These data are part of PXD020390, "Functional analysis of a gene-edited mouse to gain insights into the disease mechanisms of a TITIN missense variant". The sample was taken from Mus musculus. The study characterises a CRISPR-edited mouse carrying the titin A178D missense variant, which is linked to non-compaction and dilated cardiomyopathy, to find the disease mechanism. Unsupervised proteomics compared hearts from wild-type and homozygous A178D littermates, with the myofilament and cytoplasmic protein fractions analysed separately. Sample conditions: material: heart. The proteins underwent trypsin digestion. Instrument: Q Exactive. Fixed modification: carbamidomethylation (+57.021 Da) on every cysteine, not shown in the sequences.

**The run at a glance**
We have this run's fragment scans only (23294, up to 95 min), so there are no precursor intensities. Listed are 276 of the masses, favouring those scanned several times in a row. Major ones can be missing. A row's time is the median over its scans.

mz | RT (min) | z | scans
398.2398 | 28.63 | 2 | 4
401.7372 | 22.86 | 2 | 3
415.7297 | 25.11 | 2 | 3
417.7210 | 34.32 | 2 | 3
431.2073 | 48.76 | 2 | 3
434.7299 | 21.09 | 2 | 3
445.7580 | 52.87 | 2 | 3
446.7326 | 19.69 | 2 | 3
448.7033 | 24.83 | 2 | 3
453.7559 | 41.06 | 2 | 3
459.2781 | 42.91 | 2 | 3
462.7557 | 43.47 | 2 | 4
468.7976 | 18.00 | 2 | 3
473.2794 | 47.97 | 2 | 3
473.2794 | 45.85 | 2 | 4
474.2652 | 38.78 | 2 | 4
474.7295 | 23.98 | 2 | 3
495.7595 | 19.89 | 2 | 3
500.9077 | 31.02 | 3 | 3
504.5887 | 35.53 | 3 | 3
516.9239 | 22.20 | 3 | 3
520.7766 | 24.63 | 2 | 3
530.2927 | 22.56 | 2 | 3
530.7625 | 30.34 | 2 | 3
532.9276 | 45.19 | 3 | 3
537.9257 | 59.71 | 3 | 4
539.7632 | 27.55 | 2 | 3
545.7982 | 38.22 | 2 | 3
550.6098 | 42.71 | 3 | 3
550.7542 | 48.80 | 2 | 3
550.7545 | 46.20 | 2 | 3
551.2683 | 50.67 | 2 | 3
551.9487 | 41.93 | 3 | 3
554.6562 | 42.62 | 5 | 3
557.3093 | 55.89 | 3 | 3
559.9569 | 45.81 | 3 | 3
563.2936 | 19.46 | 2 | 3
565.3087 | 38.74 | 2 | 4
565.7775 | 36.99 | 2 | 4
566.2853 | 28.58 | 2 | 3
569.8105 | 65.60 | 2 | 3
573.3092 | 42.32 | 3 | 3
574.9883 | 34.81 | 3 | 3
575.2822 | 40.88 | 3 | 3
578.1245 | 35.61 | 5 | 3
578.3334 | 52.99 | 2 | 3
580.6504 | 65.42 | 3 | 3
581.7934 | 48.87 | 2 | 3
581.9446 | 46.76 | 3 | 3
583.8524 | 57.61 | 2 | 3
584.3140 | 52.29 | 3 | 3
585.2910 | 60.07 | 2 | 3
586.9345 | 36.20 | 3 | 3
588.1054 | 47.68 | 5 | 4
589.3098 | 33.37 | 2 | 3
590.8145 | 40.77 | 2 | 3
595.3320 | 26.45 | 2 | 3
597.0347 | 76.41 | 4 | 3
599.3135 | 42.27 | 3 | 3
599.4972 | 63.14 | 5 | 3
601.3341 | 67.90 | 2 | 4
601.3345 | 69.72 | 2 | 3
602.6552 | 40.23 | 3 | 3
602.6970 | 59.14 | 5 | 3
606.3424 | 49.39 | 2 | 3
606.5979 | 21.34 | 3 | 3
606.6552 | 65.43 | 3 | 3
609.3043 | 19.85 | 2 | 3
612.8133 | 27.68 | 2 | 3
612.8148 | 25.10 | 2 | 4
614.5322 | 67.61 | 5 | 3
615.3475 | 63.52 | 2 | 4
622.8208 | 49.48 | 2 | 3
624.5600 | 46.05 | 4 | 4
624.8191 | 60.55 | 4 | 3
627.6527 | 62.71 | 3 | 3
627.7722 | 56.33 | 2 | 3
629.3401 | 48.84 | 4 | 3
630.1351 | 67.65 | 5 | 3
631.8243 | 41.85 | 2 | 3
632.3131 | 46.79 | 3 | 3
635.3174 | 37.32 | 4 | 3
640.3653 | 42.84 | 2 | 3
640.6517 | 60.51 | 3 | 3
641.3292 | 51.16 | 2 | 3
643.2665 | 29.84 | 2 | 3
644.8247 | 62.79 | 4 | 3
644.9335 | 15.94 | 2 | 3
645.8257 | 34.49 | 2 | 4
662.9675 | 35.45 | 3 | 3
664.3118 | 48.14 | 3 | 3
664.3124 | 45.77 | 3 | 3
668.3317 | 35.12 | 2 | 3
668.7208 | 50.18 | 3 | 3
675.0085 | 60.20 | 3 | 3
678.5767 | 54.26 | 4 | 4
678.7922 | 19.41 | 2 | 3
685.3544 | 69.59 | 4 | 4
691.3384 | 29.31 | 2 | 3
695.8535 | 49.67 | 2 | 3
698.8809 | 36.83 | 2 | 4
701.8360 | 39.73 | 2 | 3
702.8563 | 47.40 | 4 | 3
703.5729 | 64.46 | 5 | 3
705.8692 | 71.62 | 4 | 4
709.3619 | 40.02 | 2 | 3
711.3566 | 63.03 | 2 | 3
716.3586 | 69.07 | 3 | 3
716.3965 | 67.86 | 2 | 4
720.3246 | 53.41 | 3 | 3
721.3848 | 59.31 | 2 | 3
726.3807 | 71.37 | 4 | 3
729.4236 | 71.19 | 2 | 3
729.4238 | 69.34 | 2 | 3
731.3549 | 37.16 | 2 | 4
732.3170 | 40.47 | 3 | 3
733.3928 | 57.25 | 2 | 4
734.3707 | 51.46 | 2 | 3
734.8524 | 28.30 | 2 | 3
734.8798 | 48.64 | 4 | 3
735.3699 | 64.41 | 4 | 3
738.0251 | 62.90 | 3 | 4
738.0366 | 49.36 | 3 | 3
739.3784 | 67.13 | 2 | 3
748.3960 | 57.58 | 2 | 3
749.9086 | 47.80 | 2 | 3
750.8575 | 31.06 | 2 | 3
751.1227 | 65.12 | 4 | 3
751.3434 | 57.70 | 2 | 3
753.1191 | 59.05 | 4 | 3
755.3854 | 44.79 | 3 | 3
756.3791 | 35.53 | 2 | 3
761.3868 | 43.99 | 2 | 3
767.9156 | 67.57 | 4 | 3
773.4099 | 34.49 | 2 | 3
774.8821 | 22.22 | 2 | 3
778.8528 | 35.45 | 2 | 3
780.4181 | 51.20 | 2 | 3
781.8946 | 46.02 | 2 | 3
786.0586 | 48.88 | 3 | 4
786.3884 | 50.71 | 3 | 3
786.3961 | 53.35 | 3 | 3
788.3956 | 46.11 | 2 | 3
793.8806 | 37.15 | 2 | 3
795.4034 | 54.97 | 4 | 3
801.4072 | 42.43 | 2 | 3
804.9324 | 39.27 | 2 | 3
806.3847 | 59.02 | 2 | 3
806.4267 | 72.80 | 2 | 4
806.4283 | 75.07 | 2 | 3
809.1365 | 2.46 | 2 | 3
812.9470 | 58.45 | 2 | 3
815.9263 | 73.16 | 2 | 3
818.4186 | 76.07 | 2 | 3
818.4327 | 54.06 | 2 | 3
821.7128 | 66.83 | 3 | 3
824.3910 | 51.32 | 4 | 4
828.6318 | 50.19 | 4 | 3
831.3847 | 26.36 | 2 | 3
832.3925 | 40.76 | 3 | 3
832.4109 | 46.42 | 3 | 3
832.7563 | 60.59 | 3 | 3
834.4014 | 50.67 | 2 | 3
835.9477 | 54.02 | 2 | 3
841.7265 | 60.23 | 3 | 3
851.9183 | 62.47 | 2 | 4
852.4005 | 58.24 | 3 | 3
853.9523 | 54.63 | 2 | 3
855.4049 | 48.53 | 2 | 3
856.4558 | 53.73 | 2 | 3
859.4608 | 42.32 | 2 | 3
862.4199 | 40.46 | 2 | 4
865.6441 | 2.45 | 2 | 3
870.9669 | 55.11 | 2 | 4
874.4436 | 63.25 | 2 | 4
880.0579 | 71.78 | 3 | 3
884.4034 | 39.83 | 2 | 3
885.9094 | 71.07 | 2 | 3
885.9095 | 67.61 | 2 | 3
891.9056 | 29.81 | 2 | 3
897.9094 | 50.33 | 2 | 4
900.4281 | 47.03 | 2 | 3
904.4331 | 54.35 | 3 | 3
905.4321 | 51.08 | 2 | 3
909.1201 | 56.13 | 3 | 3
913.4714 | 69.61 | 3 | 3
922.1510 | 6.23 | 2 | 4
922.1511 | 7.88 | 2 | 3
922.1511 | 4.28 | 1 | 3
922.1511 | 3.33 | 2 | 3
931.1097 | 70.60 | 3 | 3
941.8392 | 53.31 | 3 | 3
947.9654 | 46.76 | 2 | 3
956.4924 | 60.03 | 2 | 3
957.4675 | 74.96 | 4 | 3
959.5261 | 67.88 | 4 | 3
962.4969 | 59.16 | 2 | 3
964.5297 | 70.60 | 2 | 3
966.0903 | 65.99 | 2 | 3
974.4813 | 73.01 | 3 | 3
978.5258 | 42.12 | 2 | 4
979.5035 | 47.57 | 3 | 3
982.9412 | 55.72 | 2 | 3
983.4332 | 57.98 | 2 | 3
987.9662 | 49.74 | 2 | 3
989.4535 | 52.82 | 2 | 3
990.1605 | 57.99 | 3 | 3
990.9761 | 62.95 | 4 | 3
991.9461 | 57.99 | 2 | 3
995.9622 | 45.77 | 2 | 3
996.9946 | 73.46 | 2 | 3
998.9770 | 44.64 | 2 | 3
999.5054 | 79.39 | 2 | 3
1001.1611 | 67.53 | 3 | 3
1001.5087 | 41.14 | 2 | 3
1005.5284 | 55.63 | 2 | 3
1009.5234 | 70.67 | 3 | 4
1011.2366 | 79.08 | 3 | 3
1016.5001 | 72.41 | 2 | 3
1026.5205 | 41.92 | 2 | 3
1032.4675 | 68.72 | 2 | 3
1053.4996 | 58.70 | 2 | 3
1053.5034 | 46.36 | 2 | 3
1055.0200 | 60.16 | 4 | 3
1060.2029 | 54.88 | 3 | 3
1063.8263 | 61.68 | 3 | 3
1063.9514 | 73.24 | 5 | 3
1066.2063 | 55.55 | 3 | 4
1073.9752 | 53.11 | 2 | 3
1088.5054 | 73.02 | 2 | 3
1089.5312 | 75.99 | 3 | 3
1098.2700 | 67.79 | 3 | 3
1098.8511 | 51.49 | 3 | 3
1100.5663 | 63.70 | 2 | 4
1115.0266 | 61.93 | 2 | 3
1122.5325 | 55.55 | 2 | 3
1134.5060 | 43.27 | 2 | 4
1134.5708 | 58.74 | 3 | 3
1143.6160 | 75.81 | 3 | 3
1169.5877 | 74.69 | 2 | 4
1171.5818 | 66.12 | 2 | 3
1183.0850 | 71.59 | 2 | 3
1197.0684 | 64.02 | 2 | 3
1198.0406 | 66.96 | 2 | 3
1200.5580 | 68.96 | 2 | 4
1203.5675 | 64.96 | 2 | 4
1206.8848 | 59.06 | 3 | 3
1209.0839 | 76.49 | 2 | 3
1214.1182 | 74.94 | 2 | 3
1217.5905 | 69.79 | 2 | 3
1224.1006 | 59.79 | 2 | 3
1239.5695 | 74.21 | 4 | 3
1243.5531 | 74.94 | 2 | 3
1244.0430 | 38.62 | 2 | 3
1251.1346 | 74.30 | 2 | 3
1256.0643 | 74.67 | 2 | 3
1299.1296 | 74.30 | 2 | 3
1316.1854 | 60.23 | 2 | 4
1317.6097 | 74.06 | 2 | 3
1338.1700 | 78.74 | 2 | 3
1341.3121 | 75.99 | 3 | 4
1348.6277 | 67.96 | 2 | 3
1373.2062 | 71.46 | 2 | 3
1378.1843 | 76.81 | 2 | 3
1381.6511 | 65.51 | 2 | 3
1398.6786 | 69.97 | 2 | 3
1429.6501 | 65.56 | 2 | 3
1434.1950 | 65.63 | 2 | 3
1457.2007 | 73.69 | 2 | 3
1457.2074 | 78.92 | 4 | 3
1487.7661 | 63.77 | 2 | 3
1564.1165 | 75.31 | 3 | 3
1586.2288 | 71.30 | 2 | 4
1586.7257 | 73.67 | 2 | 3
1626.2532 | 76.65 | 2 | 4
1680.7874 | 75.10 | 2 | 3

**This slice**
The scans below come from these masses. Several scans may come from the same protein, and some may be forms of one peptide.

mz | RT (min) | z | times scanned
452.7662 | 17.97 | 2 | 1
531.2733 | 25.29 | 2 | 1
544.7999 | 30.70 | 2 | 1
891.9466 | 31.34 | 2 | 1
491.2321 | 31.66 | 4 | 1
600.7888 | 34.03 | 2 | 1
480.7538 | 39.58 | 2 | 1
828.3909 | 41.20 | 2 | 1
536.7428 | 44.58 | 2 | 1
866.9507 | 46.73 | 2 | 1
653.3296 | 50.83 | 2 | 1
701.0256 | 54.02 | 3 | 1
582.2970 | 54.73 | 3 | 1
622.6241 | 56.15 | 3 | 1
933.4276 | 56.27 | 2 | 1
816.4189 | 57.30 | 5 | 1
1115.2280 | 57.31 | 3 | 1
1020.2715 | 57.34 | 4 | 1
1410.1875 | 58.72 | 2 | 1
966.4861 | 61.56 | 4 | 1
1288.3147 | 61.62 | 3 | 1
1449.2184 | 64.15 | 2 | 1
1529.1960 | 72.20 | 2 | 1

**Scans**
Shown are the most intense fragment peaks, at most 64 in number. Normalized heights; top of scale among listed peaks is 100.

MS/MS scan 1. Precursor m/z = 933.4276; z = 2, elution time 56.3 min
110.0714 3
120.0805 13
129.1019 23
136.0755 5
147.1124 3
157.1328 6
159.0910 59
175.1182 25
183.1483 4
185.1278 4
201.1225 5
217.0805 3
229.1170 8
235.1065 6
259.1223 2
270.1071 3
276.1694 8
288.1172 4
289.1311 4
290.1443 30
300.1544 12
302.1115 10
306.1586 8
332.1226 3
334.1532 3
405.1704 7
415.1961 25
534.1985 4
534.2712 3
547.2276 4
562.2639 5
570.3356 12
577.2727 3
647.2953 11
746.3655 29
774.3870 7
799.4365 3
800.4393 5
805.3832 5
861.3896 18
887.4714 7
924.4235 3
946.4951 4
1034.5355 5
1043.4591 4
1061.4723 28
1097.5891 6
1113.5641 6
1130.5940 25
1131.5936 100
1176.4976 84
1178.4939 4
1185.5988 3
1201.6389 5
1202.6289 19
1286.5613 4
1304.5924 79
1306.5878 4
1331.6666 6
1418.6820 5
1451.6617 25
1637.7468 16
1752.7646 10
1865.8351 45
Peak identities:
175.12,y1
290.14,y2
405.17,y3
647.30,y5
746.37,y6
861.39,y7
1061.47,y9
1176.50,y10
1304.59,y11
1451.66,y12
1637.75,y13
1752.76,y14
229.12,b2
415.20,b3
562.26,b4
805.38,b6
1043.46,y9-18
201.12,a2
534.27,a4
924.42,prec-18^2+
276.17,int. FK
302.11,int. DW
306.16,int. WF-28
334.15,int. WF
577.27,int. DWFK
120.08,imm F
159.09,imm W
Potential peptides:
1. IDWFKDEADVLEDDR: 0.99
From: Titin (Ttn, A2ASS6)
Probably co-isolated: ALDFSEAPSFTQPLANR, charge 2, m/z 932.46; its peaks: b2 185.13, b3 300.15, y5 570.34, y7 799.44, y10 1130.59

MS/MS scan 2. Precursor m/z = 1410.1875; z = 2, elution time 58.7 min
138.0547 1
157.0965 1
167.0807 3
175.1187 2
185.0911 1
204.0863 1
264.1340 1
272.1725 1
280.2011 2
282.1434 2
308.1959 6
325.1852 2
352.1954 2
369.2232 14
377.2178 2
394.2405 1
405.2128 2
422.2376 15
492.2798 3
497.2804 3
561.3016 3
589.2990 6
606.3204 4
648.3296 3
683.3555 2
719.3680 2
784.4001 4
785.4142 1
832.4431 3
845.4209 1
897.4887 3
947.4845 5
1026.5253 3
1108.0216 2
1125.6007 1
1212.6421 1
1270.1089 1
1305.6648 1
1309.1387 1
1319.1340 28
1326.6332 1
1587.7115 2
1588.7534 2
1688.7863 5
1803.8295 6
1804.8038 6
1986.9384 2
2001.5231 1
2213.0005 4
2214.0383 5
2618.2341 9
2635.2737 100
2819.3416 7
Peak identities:
175.12,y1
272.17,y2
369.22,y3
497.28,y4
683.36,y5
784.40,y6
897.49,y7
1026.53,y8
1125.60,y9
1212.64,y10
1688.79,y14
1803.83,y15
2214.04,y19
2635.27,y23
185.09,b2
282.14,b3
492.28,b5
606.32,b6
352.20,y3-17
2618.23,y23-17
1309.14,y23-18^2+
167.08,b2-18
264.13,b3-18
589.30,b6-17
157.10,a2
2819.34,prec
308.20,int. PPI
325.19,int. PIN
422.24,int. PPIN
648.33,int. PPINPE
Potential peptides:
1. PSPPINPEAIDTTCNSVELTWQPPR: 0.99
From: Titin (Ttn, A2ASS6)

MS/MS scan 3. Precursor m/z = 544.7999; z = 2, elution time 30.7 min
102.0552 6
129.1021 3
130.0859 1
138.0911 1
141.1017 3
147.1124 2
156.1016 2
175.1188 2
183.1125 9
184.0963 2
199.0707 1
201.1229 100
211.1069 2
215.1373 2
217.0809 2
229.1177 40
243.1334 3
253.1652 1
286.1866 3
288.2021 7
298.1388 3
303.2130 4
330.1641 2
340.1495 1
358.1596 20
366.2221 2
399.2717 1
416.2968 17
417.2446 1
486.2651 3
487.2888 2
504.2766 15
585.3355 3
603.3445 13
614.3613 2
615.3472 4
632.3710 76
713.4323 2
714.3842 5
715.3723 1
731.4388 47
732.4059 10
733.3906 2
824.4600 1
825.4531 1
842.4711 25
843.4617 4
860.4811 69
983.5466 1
Peak identities:
147.11,y1
303.21,y2
416.30,y3
632.37,y5
731.44,y6
366.22,y6^2+
860.48,y7
487.29,y8^2+
229.12,b2
358.16,b3
129.10,y1-18
130.09,y1-17
286.19,y2-17
399.27,y3-17
614.36,y5-18
615.35,y5-17
713.43,y6-18
842.47,y7-18
843.46,y7-17
211.11,b2-18
340.15,b3-18
201.12,a2
330.16,a3
199.07,int. SE-18
215.14,int. LE-28
217.08,int. SE
243.13,int. LE
486.27,int. SEIR
102.06,imm E
Potential peptides:
1. DLEVSEIRK: 0.99
From: Titin (Ttn, A2ASS6)

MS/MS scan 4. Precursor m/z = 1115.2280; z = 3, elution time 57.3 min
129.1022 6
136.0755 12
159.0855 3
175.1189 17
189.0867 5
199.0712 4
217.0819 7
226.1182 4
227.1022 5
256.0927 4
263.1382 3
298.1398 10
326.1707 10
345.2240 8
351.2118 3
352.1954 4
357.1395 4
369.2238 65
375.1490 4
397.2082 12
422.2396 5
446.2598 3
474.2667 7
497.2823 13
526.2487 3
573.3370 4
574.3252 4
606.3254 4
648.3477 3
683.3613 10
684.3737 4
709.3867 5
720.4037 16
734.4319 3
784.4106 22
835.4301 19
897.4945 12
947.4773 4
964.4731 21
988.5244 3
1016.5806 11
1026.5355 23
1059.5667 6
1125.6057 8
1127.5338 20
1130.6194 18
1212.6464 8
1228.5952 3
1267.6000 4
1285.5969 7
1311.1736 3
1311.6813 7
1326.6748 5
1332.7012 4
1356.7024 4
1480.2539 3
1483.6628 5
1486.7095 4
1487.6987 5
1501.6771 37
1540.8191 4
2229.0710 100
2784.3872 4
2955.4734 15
Relative to scan 2, this peptide measures about 524.30 Da heavier. The peaks in common include that scan's y3, y4, y5, y6, y7, y8, y9 and y10. Moved by the same mass: scan 2's b2 to 709.39 (b7 here), b5 to 1016.58 (b10 here), b6 to 1130.62 (b11 here).
Peak identities:
175.12,y1
369.22,y3
497.28,y4
683.36,y5
784.41,y6
897.49,y7
1026.54,y8
1125.61,y9
1212.65,y10
1326.67,y11
1486.71,y12
326.17,b3
397.21,b4
709.39,b7
1016.58,b10
1130.62,b11
1356.70,b13
351.21,y3-18
352.20,y3-17
298.14,int. PEA
422.24,int. PPIN
526.25,int. PEAID
606.33,int. PSPPIN
Potential peptides:
1. DPIAKPSPPINPEAIDTTCNSVELTWQPPR: 0.99
From: Titin (Ttn, A2ASS6)

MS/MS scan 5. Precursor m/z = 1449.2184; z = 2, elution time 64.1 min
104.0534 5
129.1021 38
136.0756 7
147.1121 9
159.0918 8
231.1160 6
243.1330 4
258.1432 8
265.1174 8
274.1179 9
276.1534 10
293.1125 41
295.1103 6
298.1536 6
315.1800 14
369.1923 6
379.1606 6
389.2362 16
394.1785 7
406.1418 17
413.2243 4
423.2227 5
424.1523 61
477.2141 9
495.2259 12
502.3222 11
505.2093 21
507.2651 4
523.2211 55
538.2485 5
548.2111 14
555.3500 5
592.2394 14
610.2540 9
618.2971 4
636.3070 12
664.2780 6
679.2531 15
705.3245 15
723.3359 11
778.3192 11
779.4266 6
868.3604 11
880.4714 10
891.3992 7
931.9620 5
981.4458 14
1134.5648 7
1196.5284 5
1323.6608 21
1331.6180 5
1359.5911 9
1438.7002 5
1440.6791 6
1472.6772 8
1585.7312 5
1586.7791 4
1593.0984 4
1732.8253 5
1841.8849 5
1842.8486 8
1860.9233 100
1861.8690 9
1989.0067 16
Peak identities:
147.11,y1
276.15,y2
389.24,y3
502.32,y4
779.43,y6
880.47,y7
1323.66,y12
1438.70,y13
1860.92,y17
1989.01,y18
293.11,b2
424.15,b3
523.22,b4
636.31,b5
723.34,b6
1134.56,b9
129.10,y1-18
258.14,y2-18
406.14,b3-18
505.21,b4-18
618.30,b5-18
705.32,b6-18
891.40,b7-18
265.12,a2
495.23,a4
231.12,int. MV
243.13,int. EI
274.12,int. SW
295.11,int. YM
315.18,int. WK
379.16,int. TNY
394.18,int. YMV
423.22,int. PPLD
507.27,int. YMVI
538.25,int. PPLDD
104.05,imm M
136.08,imm Y
159.09,imm W
Potential peptides:
1. EYMVISWKPPLDDGGSEITNYIIEK: 0.99
From: Titin (Ttn, A2ASS6)

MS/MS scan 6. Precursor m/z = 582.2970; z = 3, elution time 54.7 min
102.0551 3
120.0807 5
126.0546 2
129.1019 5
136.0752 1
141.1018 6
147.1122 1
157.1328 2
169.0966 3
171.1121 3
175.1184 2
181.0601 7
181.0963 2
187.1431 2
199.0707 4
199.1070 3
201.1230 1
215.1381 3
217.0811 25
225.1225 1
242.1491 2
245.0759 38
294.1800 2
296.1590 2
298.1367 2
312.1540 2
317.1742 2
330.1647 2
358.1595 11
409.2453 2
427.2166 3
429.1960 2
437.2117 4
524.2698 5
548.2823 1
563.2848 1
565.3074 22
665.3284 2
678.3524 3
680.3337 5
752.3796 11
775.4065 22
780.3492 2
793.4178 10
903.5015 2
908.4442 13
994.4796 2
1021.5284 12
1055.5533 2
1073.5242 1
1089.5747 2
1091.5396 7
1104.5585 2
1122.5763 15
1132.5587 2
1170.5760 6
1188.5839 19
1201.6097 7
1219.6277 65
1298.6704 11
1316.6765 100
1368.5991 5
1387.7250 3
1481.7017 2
Peak identities:
147.11,y1
565.31,y4
680.33,y5
793.42,y6
908.44,y7
1021.53,y8
1122.58,y9
1219.63,y10
1316.68,y11
1387.73,y12
245.08,b2
358.16,b3
429.20,b4
129.10,y1-18
548.28,y4-17
775.41,y6-18
1104.56,y9-18
1201.61,y10-18
1298.67,y11-18
217.08,a2
330.16,a3
141.10,int. AP-28
169.10,int. AP
171.11,int. PT-28
181.10,int. PT-18
187.14,int. TL-28
199.11,int. PT
215.14,int. TL
296.16,int. PPT
409.25,int. PPTL
427.22,int. PTLD
524.27,int. PPTLD
102.06,imm E
120.08,imm F
Potential peptides:
1. DELAPPTLDLDFRDK: 0.99
From: Titin (Ttn, A2ASS6)

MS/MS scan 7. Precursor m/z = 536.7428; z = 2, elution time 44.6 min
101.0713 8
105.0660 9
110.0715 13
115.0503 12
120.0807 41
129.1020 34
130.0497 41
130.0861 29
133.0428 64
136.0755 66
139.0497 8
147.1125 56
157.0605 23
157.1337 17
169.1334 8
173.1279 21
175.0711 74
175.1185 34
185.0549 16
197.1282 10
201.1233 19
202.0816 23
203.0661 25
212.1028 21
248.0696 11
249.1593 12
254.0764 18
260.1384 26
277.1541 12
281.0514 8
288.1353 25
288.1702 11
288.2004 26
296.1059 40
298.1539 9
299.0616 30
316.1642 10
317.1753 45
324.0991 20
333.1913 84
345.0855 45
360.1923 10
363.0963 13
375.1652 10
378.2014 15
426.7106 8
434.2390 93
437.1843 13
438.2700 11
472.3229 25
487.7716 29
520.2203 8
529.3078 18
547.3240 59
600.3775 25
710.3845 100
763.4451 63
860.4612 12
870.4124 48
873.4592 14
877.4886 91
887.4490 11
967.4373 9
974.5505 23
Peak identities:
147.11,y1
333.19,y2
434.24,y3
547.32,y4
710.38,y5
870.41,y6
203.07,b2
363.10,b3
129.10,y1-18
130.09,y1-17
316.16,y2-17
529.31,y4-18
426.71,y6-18^2+
185.05,b2-18
345.09,b3-18
175.07,a2
248.07,int. SC
249.16,int. YL-28
260.14,int. TW-28
277.15,int. YL
288.14,int. TW
296.11,int. CY-28
324.10,int. CY
360.19,int. YLT-18
378.20,int. YLT
437.18,int. CYL
133.04,imm C(cam)
136.08,imm Y
Potential peptides:
1. DSCYLTWK: 0.99
From: Titin (Ttn, A2ASS6)

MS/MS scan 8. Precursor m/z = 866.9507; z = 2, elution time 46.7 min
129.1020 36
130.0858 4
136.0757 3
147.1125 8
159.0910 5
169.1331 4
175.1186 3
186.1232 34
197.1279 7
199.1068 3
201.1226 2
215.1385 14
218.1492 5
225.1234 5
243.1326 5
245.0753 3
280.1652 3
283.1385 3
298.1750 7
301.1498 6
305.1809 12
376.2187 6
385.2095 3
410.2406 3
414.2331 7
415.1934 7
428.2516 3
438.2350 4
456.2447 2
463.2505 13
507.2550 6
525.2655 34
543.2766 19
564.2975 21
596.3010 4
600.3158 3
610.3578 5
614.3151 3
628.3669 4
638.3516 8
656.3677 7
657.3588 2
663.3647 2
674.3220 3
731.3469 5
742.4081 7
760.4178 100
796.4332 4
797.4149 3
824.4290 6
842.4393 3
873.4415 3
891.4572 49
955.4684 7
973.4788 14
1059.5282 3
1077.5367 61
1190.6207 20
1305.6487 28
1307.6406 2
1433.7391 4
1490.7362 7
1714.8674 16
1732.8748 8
Peak identities:
147.11,y1
218.15,y2
305.18,y3
376.22,y4
463.25,y5
564.30,y6
663.36,y7
760.42,y8
891.46,y9
1077.54,y10
1190.62,y11
1305.65,y12
1433.74,y13
243.13,b2
428.25,b4
543.28,b5
842.44,b7
973.48,b8
129.10,y1-18
130.09,y1-17
201.12,y2-17
742.41,y8-18
873.44,y9-18
1059.53,y10-18
225.12,b2-18
410.24,b4-18
525.27,b5-18
638.35,b6-18
824.43,b7-18
955.47,b8-18
215.14,a2
169.13,int. PV-28
186.12,int. GK
197.13,int. PV
280.17,int. PVT-18
298.18,int. PVT
301.15,int. GKD
385.21,int. PVTS
414.23,int. LGKD
415.19,int. DIW
456.24,int. PVTSA
159.09,imm W
Potential peptides:
1. ELGKDIWMPVTSASAK: 0.99
From: Titin (Ttn, A2ASS6)

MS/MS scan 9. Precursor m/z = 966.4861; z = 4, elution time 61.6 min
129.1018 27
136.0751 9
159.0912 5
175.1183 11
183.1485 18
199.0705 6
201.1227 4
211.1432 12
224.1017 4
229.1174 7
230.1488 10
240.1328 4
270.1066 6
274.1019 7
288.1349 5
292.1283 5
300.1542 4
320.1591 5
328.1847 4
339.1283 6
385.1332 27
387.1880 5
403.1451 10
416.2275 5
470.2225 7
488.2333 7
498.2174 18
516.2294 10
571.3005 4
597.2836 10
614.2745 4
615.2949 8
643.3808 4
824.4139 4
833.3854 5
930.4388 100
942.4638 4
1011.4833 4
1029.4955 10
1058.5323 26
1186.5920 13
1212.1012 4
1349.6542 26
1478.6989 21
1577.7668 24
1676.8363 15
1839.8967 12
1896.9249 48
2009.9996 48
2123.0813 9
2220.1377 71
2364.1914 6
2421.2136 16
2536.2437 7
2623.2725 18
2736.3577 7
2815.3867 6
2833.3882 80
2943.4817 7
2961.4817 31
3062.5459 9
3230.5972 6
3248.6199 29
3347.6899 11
Peak identities:
175.12,y1
833.39,y7
930.44,y8
1058.53,y9
1186.59,y10
1349.65,y11
1478.70,y12
1577.77,y13
1676.84,y14
1839.90,y15
1896.92,y16
2010.00,y17
2123.08,y18
2220.14,y19
2364.19,y21
2421.21,y22
2536.24,y23
2623.27,y24
2736.36,y25
2833.39,y26
2961.48,y27
3062.55,y28
3248.62,y29
3347.69,y30
403.15,b4
516.23,b5
615.29,b6
2815.39,y26-18
2943.48,y27-18
3230.60,y29-18
199.07,b2-18
270.11,b3-18
385.13,b4-18
498.22,b5-18
597.28,b6-18
488.23,a5
183.15,int. PL-28
201.12,int. LS
211.14,int. PL
229.12,int. DL
230.15,int. TK
274.10,int. SAD
288.13,int. WT
292.13,int. YQ
300.15,int. ADL
320.16,int. GYV
328.18,int. DLV
387.19,int. SADL
416.23,int. WTK
470.22,int. PLSDG
643.38,int. PILGYV
136.08,imm Y
159.09,imm W
Potential peptides:
1. ESADLVWTKPLSDGGSPILGYVVEYQKPGTAQWDR: 0.99
From: Titin (Ttn, A2ASS6)

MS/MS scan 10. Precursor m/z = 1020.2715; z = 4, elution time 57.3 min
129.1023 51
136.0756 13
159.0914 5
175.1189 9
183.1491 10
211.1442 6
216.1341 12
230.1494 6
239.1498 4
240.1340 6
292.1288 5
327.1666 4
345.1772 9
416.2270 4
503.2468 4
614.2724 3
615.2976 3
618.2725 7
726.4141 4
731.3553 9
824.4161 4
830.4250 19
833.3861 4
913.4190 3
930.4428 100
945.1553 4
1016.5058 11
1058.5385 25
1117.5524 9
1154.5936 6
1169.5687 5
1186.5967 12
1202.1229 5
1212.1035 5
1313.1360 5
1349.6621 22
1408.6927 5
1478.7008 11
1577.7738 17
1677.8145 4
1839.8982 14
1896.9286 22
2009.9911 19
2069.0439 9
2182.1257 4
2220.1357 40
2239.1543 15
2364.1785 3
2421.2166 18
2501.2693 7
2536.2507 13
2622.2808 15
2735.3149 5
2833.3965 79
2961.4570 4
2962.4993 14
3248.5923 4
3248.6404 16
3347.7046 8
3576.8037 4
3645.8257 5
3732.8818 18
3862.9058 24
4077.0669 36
Compared with scan 9, this peptide measures about 215.14 Da heavier. The peaks in common include that scan's y17, y19, y21, y22, y23, y26, y29 and y30. Shifted by that mass: scan 9's b4 to 618.27 (b6 here), b5 to 731.36 (b7 here), b6 to 830.43 (b8 here).
Peak identities:
175.12,y1
833.39,y7
930.44,y8
1058.54,y9
1186.60,y10
1349.66,y11
1478.70,y12
1577.77,y13
1839.90,y15
1896.93,y16
2009.99,y17
2220.14,y19
2364.18,y21
2421.22,y22
2536.25,y23
2833.40,y26
945.16,y26^3+
3248.64,y29
3347.70,y30
3862.91,y35
216.13,b2
345.18,b3
503.25,b5
618.27,b6
731.36,b7
830.43,b8
1016.51,b9
1117.55,b10
2069.04,b20
2182.13,b21
2239.15,b22
2501.27,b24
913.42,y8-17
1169.57,y10-17
1202.12,y22-18^2+
1408.69,y26-17^2+
327.17,b3-18
183.15,int. PL-28
211.14,int. PL
230.15,int. TK
292.13,int. YQ
416.23,int. WTK
136.08,imm Y
159.09,imm W
Potential peptides:
1. SKESADLVWTKPLSDGGSPILGYVVEYQKPGTAQWDR: 0.98
From: Titin (Ttn, A2ASS6)

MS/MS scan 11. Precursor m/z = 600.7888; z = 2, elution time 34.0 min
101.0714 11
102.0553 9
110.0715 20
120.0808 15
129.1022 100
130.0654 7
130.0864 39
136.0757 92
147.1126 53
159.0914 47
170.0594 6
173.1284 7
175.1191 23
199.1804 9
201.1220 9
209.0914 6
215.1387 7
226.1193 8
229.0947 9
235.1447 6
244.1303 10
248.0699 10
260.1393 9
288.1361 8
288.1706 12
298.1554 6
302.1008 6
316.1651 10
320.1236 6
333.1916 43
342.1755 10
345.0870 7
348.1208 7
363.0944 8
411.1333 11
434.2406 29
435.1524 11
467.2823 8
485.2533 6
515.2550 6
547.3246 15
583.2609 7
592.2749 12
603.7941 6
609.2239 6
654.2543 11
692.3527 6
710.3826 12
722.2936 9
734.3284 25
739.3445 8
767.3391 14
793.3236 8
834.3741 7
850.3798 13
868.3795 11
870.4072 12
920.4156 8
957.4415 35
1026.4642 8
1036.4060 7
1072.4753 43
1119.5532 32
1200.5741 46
Against scan 7, this peptide measures about 128.09 Da heavier. The peaks in common include that scan's y1, y2, y3, y4, y5 and y6.
Peak identities:
147.11,y1
333.19,y2
434.24,y3
547.32,y4
710.38,y5
870.41,y6
957.44,y7
1072.48,y8
244.13,b2
654.25,b5
767.34,b6
868.38,b7
129.10,y1-18
130.09,y1-17
316.17,y2-17
226.12,b2-18
850.38,b7-18
739.34,a6
592.27,prec-17^2+
1200.57,prec
215.14,int. LT
248.07,int. SC
260.14,int. TW-28
288.14,int. TW
345.09,int. DSC-18
363.09,int. DSC
411.13,int. SCY
136.08,imm Y
159.09,imm W
Potential peptides:
1. KDSCYLTWK: 0.99
From: Titin (Ttn, A2ASS6)

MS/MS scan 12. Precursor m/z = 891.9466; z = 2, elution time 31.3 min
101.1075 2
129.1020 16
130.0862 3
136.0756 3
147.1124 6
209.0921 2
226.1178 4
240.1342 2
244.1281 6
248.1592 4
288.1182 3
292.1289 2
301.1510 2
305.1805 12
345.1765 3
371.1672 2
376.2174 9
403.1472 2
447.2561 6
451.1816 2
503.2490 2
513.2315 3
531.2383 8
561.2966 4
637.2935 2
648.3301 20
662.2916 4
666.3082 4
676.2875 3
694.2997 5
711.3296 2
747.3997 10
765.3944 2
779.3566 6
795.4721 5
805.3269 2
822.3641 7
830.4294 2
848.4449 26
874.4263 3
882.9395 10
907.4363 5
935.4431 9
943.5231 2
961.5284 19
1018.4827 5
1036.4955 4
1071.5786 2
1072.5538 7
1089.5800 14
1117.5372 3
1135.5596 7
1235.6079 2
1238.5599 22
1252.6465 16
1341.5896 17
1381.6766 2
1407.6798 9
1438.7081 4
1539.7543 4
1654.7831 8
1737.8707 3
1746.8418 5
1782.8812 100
Peak identities:
147.11,y1
248.16,y2
305.18,y3
376.22,y4
447.26,y5
561.30,y6
648.33,y7
747.40,y8
848.44,y9
961.53,y10
1089.58,y11
1252.65,y12
1381.68,y13
1438.71,y14
1539.75,y15
1654.78,y16
244.13,b2
345.18,b3
531.24,b5
694.30,b6
822.36,b7
935.44,b8
1036.50,b9
1135.56,b10
1407.68,b13
129.10,y1-18
130.09,y1-17
830.43,y9-18
943.52,y10-18
1071.58,y11-18
1072.55,y11-17
226.12,b2-18
513.23,b5-18
676.29,b6-18
805.33,b7-17
1018.48,b9-18
1117.54,b10-18
101.11,a1
666.31,a6
882.94,prec-18^2+
1782.88,prec
288.12,int. TGE
292.13,int. YQ
301.15,int. VSN
403.15,int. DTGE
451.18,int. TGEY
136.08,imm Y
Potential peptides:
1. KDTGEYQLTVSNAAGTK: 0.99
From: Titin (Ttn, A2ASS6)

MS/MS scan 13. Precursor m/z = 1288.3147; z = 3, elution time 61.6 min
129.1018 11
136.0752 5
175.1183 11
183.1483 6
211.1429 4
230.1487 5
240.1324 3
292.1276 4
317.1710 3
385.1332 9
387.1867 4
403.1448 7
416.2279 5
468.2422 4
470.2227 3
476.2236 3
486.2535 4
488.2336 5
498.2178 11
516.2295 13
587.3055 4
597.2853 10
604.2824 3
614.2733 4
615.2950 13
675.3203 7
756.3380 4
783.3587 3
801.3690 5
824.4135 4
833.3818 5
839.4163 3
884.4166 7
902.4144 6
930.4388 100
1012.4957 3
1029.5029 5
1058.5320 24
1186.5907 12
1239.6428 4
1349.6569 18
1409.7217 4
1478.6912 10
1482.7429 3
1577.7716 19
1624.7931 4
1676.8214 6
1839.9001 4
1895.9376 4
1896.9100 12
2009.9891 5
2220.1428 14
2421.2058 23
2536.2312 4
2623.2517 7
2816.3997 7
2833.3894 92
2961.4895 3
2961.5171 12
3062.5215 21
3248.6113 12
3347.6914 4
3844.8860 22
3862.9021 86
Same neutral mass as scan 9, at another charge and at about the same time. Shared peaks include that scan's y22, y23, y24, y26, y27, y28, y29 and y30.
Peak identities:
175.12,y1
476.22,y3
604.28,y4
675.32,y5
833.38,y7
930.44,y8
1058.53,y9
1186.59,y10
1349.66,y11
1478.69,y12
1577.77,y13
1676.82,y14
1839.90,y15
1896.91,y16
2009.99,y17
2220.14,y19
2421.21,y22
2536.23,y23
2623.25,y24
2833.39,y26
2961.52,y27
3062.52,y28
3248.61,y29
1624.79,y29^2+
3347.69,y30
403.14,b4
516.23,b5
615.30,b6
801.37,b7
902.41,b8
2816.40,y26-17
385.13,b4-18
498.22,b5-18
597.29,b6-18
783.36,b7-18
884.42,b8-18
1012.50,b9-18
488.23,a5
3862.90,prec
183.15,int. PL-28
211.14,int. PL
230.15,int. TK
292.13,int. YQ
387.19,int. SADL
416.23,int. WTK
470.22,int. PLSDG
136.08,imm Y
Potential peptides:
1. ESADLVWTKPLSDGGSPILGYVVEYQKPGTAQWDR: 0.99
From: Titin (Ttn, A2ASS6)

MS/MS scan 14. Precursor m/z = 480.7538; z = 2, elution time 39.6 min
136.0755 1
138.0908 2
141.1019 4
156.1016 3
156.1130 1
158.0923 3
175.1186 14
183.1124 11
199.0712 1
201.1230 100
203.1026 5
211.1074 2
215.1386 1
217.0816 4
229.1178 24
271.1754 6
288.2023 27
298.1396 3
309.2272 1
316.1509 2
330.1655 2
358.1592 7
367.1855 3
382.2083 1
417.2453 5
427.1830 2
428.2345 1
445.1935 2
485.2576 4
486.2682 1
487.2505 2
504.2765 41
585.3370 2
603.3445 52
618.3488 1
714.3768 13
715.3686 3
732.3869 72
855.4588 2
Relative to scan 3, the neutral mass is about 128.09 Da lighter. Shared peaks include scan 3's b2 and b3. Moved by the same mass: that scan's y2 to 175.12 (y1 here), y3 to 288.20 (y2 here), y5 to 504.28 (y4 here), y6 to 603.34 (y5 here), y7 to 732.39 (y6 here).
Peak identities:
175.12,y1
288.20,y2
417.25,y3
504.28,y4
603.34,y5
732.39,y6
229.12,b2
358.16,b3
158.09,y1-17
271.18,y2-17
486.27,y4-18
487.25,y4-17
585.34,y5-18
714.38,y6-18
211.11,b2-18
201.12,a2
330.17,a3
199.07,int. SE-18
217.08,int. SE
298.14,int. EVS-18
316.15,int. EVS
445.19,int. EVSE
Potential peptides:
1. DLEVSEIR: 0.99
From: Titin (Ttn, A2ASS6)

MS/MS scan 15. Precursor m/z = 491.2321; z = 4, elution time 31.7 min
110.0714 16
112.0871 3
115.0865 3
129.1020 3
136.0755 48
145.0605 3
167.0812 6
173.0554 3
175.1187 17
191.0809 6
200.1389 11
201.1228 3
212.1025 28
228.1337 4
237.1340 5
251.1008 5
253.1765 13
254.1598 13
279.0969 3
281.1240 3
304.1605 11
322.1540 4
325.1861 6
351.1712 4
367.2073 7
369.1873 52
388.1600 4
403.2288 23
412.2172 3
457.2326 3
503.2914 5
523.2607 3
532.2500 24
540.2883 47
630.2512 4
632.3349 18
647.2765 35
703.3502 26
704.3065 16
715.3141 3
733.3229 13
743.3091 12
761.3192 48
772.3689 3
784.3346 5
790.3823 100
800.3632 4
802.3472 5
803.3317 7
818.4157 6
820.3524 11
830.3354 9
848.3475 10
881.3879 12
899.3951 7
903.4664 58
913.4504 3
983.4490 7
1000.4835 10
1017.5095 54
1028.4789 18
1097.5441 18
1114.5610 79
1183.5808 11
Peak identities:
175.12,y1
304.16,y2
403.23,y3
540.29,y4
703.35,y5
790.38,y6
903.47,y7
1017.51,y8
1114.56,y9
254.16,b2
369.19,b3
532.25,b4
647.28,b5
761.32,b7
848.35,b8
523.26,y4-17
772.37,y6-18
1000.48,y8-17
1097.54,y9-17
1183.58,y10-18
237.13,b2-17
630.25,b5-17
743.31,b7-18
830.34,b8-18
733.32,a7
820.35,a8
145.06,int. GS
173.06,int. DG
200.14,int. NL-28
201.12,int. LS
212.10,int. PN
228.13,int. NL
251.10,int. SY
279.10,int. DY
325.19,int. PNL
388.16,int. SYH
412.22,int. SPNL
110.07,imm H
112.09,imm R-17
136.08,imm Y
Potential peptides:
1. RPDYDGGSPNLSYHVER: 0.99
From: Titin (Ttn, A2ASS6)

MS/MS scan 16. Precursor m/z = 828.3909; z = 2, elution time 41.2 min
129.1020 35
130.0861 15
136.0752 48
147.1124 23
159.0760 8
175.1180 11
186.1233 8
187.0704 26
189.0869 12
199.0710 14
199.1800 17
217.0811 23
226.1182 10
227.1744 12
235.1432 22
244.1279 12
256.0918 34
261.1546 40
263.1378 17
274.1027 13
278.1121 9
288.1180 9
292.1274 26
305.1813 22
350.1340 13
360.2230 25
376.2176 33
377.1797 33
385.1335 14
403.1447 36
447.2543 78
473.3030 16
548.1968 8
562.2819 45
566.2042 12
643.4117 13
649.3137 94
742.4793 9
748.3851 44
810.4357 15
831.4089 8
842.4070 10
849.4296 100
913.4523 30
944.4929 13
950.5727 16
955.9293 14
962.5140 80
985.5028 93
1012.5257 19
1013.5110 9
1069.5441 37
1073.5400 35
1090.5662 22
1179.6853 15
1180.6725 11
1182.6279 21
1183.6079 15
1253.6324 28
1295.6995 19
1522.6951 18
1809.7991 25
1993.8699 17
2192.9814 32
Against scan 12, this peptide measures about 127.11 Da lighter. Recurring here: scan 12's y1, y3, y4 and y5.
Peak identities:
147.11,y1
305.18,y3
376.22,y4
447.25,y5
562.28,y6
649.31,y7
748.39,y8
849.43,y9
962.51,y10
1090.57,y11
1253.63,y12
217.08,b2
274.10,b3
403.14,b4
566.20,b5
129.10,y1-18
130.09,y1-17
1073.54,y11-17
199.07,b2-18
256.09,b3-18
385.13,b4-18
548.20,b5-18
189.09,a2
159.08,int. TG
187.07,int. GE
288.12,int. TGE
292.13,int. YQ
350.13,int. GEY
136.08,imm Y
Potential peptides:
1. DTGEYQLTVSN[+0.9840]AAGTK: 0.99
From: Titin (Ttn, A2ASS6)

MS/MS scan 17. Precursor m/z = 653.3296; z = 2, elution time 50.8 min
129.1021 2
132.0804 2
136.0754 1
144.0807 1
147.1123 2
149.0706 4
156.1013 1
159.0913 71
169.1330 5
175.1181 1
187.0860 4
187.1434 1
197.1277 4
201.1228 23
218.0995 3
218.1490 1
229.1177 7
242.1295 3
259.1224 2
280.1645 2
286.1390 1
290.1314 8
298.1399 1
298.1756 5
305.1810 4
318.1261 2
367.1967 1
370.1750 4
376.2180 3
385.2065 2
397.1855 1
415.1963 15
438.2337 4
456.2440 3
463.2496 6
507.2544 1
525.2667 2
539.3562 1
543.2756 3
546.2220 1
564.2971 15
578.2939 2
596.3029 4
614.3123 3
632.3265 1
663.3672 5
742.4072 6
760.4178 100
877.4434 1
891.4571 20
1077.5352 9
Compared with scan 8, this peptide measures about 427.24 Da lighter. The peaks in common include that scan's y3, y4, y5, y6, y7, y8, y9 and y10. Shifted by that mass: that scan's b7 to 415.20 (b3 here).
Peak identities:
147.11,y1
218.15,y2
305.18,y3
376.22,y4
463.25,y5
564.30,y6
663.37,y7
760.42,y8
891.46,y9
1077.54,y10
229.12,b2
415.20,b3
129.10,y1-18
742.41,y8-18
397.19,b3-18
201.12,a2
169.13,int. PV-28
197.13,int. PV
280.16,int. PVT-18
290.13,int. WM-28
298.18,int. PVT
318.13,int. WM
385.21,int. PVTS
456.24,int. PVTSA
543.28,int. PVTSAS
159.09,imm W
Potential peptides:
1. DIWMPVTSASAK: 0.99
From: Titin (Ttn, A2ASS6)

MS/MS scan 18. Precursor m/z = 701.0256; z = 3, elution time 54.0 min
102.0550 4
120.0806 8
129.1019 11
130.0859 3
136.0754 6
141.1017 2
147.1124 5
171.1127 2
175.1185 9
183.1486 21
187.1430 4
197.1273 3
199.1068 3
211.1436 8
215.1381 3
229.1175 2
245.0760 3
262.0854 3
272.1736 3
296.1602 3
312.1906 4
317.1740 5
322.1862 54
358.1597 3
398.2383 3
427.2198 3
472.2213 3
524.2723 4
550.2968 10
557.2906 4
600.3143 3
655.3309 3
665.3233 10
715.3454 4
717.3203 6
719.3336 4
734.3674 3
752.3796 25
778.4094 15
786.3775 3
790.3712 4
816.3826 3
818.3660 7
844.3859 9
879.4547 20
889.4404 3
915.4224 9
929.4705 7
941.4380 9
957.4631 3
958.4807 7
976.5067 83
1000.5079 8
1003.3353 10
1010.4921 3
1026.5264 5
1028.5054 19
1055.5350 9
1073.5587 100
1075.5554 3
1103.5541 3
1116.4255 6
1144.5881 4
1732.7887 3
Peak identities:
175.12,y1
322.19,y2
550.30,y4
665.32,y5
778.41,y6
879.45,y7
976.51,y8
1073.56,y9
1144.59,y10
211.14,b2
312.19,b3
472.22,b4
600.31,b5
715.35,b6
844.39,b7
957.46,b8
1028.51,b9
1010.49,b9-18
183.15,a2
929.47,a8
1000.51,a9
171.11,int. PT-28
187.14,int. IT-28
197.13,int. IT-18
199.11,int. PT
215.14,int. IT
229.12,int. LD
245.08,int. DE
262.09,int. TC
296.16,int. PPT
358.16,int. DEL
427.22,int. PTLD
524.27,int. PPTLD
655.33,int. PTLDLD
102.06,imm E
120.08,imm F
Potential peptides:
1. PITCKDELAPPTLDLDFR: 0.99
From: Titin (Ttn, A2ASS6)

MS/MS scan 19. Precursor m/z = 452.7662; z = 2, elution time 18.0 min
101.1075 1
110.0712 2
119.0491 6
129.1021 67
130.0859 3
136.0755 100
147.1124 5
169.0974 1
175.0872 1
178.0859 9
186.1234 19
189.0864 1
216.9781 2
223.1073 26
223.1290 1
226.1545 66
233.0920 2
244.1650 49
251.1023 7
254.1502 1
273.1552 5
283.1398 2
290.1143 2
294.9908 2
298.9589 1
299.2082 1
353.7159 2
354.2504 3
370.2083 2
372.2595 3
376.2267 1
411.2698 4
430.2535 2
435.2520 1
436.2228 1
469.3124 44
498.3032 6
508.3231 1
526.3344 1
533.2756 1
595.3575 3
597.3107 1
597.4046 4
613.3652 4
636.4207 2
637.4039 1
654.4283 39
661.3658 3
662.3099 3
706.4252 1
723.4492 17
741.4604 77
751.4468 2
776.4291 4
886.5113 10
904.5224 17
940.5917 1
Peak identities:
147.11,y1
244.17,y2
372.26,y3
469.31,y4
597.40,y5
299.21,y5^2+
654.43,y6
741.46,y7
251.10,b2
436.22,b4
533.28,b5
661.37,b6
129.10,y1-18
130.09,y1-17
226.15,y2-18
354.25,y3-18
637.40,y6-17
723.45,y7-18
233.09,b2-18
290.11,b3-18
223.11,a2
904.52,prec
186.12,int. GK
273.16,int. SGK
370.21,int. SGKP
411.27,int. GKPK
101.11,imm K
136.08,imm Y
Potential peptides:
1. YSGKPKPK: 0.99
From: Titin (Ttn, A2ASS6)

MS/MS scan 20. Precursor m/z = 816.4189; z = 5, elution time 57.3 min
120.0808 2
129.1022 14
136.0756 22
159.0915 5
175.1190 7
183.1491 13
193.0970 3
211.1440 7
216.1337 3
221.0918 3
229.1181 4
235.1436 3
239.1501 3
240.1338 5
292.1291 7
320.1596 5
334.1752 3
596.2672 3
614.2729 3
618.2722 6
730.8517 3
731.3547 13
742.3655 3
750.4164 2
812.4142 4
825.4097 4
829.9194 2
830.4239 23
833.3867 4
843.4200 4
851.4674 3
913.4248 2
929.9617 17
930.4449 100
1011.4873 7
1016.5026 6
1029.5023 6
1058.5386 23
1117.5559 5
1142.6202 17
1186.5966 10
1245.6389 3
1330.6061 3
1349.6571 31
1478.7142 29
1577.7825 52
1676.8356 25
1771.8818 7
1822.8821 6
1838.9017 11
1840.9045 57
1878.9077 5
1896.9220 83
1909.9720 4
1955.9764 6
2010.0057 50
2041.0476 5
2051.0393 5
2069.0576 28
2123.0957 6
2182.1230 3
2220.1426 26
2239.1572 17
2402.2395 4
The same neutral mass as scan 10, at another charge and at about the same time. Shared peaks include that scan's y9, y10, y11, y12, y13, y16, y17 and y19.
Peak identities:
175.12,y1
833.39,y7
930.44,y8
1058.54,y9
1186.60,y10
1349.66,y11
1478.71,y12
1577.78,y13
1676.84,y14
1896.92,y16
2010.01,y17
2123.10,y18
2220.14,y19
216.13,b2
618.27,b6
731.35,b7
830.42,b8
1016.50,b9
1117.56,b10
1245.64,b11
1771.88,b17
929.96,b18^2+
1955.98,b19
2069.06,b20
2182.12,b21
2239.16,b22
2402.24,b23
913.42,y8-17
730.85,y12-18^2+
829.92,y14-18^2+
1822.88,y15-17
1878.91,y16-18
812.41,b8-18
1840.90,b18-18
2051.04,b20-18
2041.05,a20
183.15,int. PL-28
193.10,int. GY-28
211.14,int. PL
221.09,int. GY
229.12,int. DL
292.13,int. YQ
320.16,int. GYV
334.18,int. LGY
136.08,imm Y
159.09,imm W
Potential peptides:
1. SKESADLVWTKPLSDGGSPILGYVVEYQKPGTAQWDR: 0.98
From: Titin (Ttn, A2ASS6)

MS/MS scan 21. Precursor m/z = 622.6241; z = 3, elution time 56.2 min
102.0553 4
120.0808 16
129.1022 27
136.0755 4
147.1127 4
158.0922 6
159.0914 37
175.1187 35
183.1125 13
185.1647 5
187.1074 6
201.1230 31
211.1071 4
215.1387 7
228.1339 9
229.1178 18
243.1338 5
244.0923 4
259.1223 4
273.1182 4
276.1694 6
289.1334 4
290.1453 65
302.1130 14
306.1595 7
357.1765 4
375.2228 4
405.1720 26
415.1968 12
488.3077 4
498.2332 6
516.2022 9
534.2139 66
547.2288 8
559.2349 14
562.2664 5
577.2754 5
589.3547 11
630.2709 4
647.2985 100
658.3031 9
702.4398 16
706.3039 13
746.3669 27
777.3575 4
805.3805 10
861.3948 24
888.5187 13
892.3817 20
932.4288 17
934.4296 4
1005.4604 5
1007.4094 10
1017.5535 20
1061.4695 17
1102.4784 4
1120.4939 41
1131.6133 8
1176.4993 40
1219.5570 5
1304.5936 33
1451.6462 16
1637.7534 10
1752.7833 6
Same neutral mass as scan 1, in a different charge state and at about the same time. The peaks in common include scan 1's y3, y5, y6, y7, y9, y10, y11 and y13.
Peak identities:
175.12,y1
290.15,y2
405.17,y3
534.21,y4
647.30,y5
746.37,y6
861.39,y7
932.43,y8
1061.47,y9
1176.50,y10
1304.59,y11
1637.75,y13
229.12,b2
415.20,b3
562.27,b4
805.38,b6
934.43,b7
1005.46,b8
1120.49,b9
1219.56,b10
158.09,y1-17
273.12,y2-17
516.20,y4-18
630.27,y5-17
211.11,b2-18
1102.48,b9-18
201.12,a2
215.14,int. LE-28
243.13,int. LE
276.17,int. FK
302.11,int. DW
577.28,int. DWFK
102.06,imm E
120.08,imm F
159.09,imm W
Potential peptides:
1. IDWFKDEADVLEDDR: 0.99
From: Titin (Ttn, A2ASS6)

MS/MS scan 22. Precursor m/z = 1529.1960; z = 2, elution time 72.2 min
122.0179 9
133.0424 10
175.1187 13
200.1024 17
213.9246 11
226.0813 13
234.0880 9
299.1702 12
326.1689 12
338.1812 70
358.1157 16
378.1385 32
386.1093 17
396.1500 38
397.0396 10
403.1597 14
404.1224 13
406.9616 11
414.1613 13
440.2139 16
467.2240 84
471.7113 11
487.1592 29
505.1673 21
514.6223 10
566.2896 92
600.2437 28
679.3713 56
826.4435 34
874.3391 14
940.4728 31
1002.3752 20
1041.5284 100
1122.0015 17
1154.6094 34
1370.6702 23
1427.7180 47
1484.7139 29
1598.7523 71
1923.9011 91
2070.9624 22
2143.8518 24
Peak identities:
175.12,y1
338.18,y2
467.22,y3
566.29,y4
679.37,y5
826.44,y6
940.47,y7
1041.53,y8
1154.61,y9
1370.67,y11
1427.72,y12
1484.71,y13
1598.75,y14
1923.90,y17
404.12,b3
505.17,b4
226.08,b2-18
386.11,b3-18
487.16,b4-18
600.24,b5-18
874.34,b7-17
1002.38,b8-18
326.17,int. PLD
403.16,int. SWE
440.21,int. NPLD
133.04,imm C(cam)
Potential peptides:
1. ENCTISWENPLDNGGSEITNFIVEYR: 0.99
From: Titin (Ttn, A2ASS6)

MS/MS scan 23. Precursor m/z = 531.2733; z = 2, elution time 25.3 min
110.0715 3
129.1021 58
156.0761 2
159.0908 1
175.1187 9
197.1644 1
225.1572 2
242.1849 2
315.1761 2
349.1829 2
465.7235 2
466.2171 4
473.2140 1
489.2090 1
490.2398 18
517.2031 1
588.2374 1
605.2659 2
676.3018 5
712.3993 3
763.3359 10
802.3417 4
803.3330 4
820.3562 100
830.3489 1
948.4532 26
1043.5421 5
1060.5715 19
Peak identities:
175.12,y1
490.24,y3
605.27,y4
676.30,y5
763.34,y6
820.36,y7
948.45,y8
242.18,b2
473.21,y3-17
588.24,y4-17
802.34,y7-18
803.33,y7-17
465.72,y8-18^2+
466.22,y8-17^2+
225.16,b2-17
159.09,imm W
Potential peptides:
1. LKGSADWER: 0.99
From: Titin (Ttn, A2ASS6)

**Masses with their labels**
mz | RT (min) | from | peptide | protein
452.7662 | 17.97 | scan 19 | YSGKPKPK | Ttn
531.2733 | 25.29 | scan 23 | LKGSADWER | Ttn
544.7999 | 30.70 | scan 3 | DLEVSEIRK | Ttn
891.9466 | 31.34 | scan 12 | KDTGEYQLTVSNAAGTK | Ttn
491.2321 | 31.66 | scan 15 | RPDYDGGSPNLSYHVER | Ttn
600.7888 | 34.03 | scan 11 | KDSCYLTWK | Ttn
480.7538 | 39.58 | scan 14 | DLEVSEIR | Ttn
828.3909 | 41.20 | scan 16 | DTGEYQLTVSN[+0.9840]AAGTK | Ttn
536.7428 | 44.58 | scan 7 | DSCYLTWK | Ttn
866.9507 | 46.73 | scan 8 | ELGKDIWMPVTSASAK | Ttn
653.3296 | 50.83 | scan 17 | DIWMPVTSASAK | Ttn
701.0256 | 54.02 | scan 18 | PITCKDELAPPTLDLDFR | Ttn
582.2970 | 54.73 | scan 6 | DELAPPTLDLDFRDK | Ttn
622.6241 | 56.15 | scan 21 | IDWFKDEADVLEDDR | Ttn
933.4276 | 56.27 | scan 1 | IDWFKDEADVLEDDR | Ttn
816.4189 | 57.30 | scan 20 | SKESADLVWTKPLSDGGSPILGYVVEYQKPGTAQWDR | Ttn
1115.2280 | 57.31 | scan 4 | DPIAKPSPPINPEAIDTTCNSVELTWQPPR | Ttn
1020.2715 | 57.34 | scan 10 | SKESADLVWTKPLSDGGSPILGYVVEYQKPGTAQWDR | Ttn
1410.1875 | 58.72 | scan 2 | PSPPINPEAIDTTCNSVELTWQPPR | Ttn
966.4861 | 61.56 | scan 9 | ESADLVWTKPLSDGGSPILGYVVEYQKPGTAQWDR | Ttn
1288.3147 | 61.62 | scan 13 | ESADLVWTKPLSDGGSPILGYVVEYQKPGTAQWDR | Ttn
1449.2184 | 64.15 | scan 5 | EYMVISWKPPLDDGGSEITNYIIEK | Ttn
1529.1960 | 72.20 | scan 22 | ENCTISWENPLDNGGSEITNFIVEYR | Ttn

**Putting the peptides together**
- Scans 1, 2, 3, 4, 5, 6, 7, 8, 9, 10, 11, 12, 13, 14, 15, 16, 17, 18, 19, 20, 21, 22 and 23: 20 peptides of Titin (Ttn, A2ASS6). These scans cover residues 18597-18616, 18631-18653, 18716-18740, 18742-18757, 18897-18926, 19104-19120, 19365-19381, 19605-19641, 19805-19830, 19912-19928 and 19930-19938 of its 35213 residues.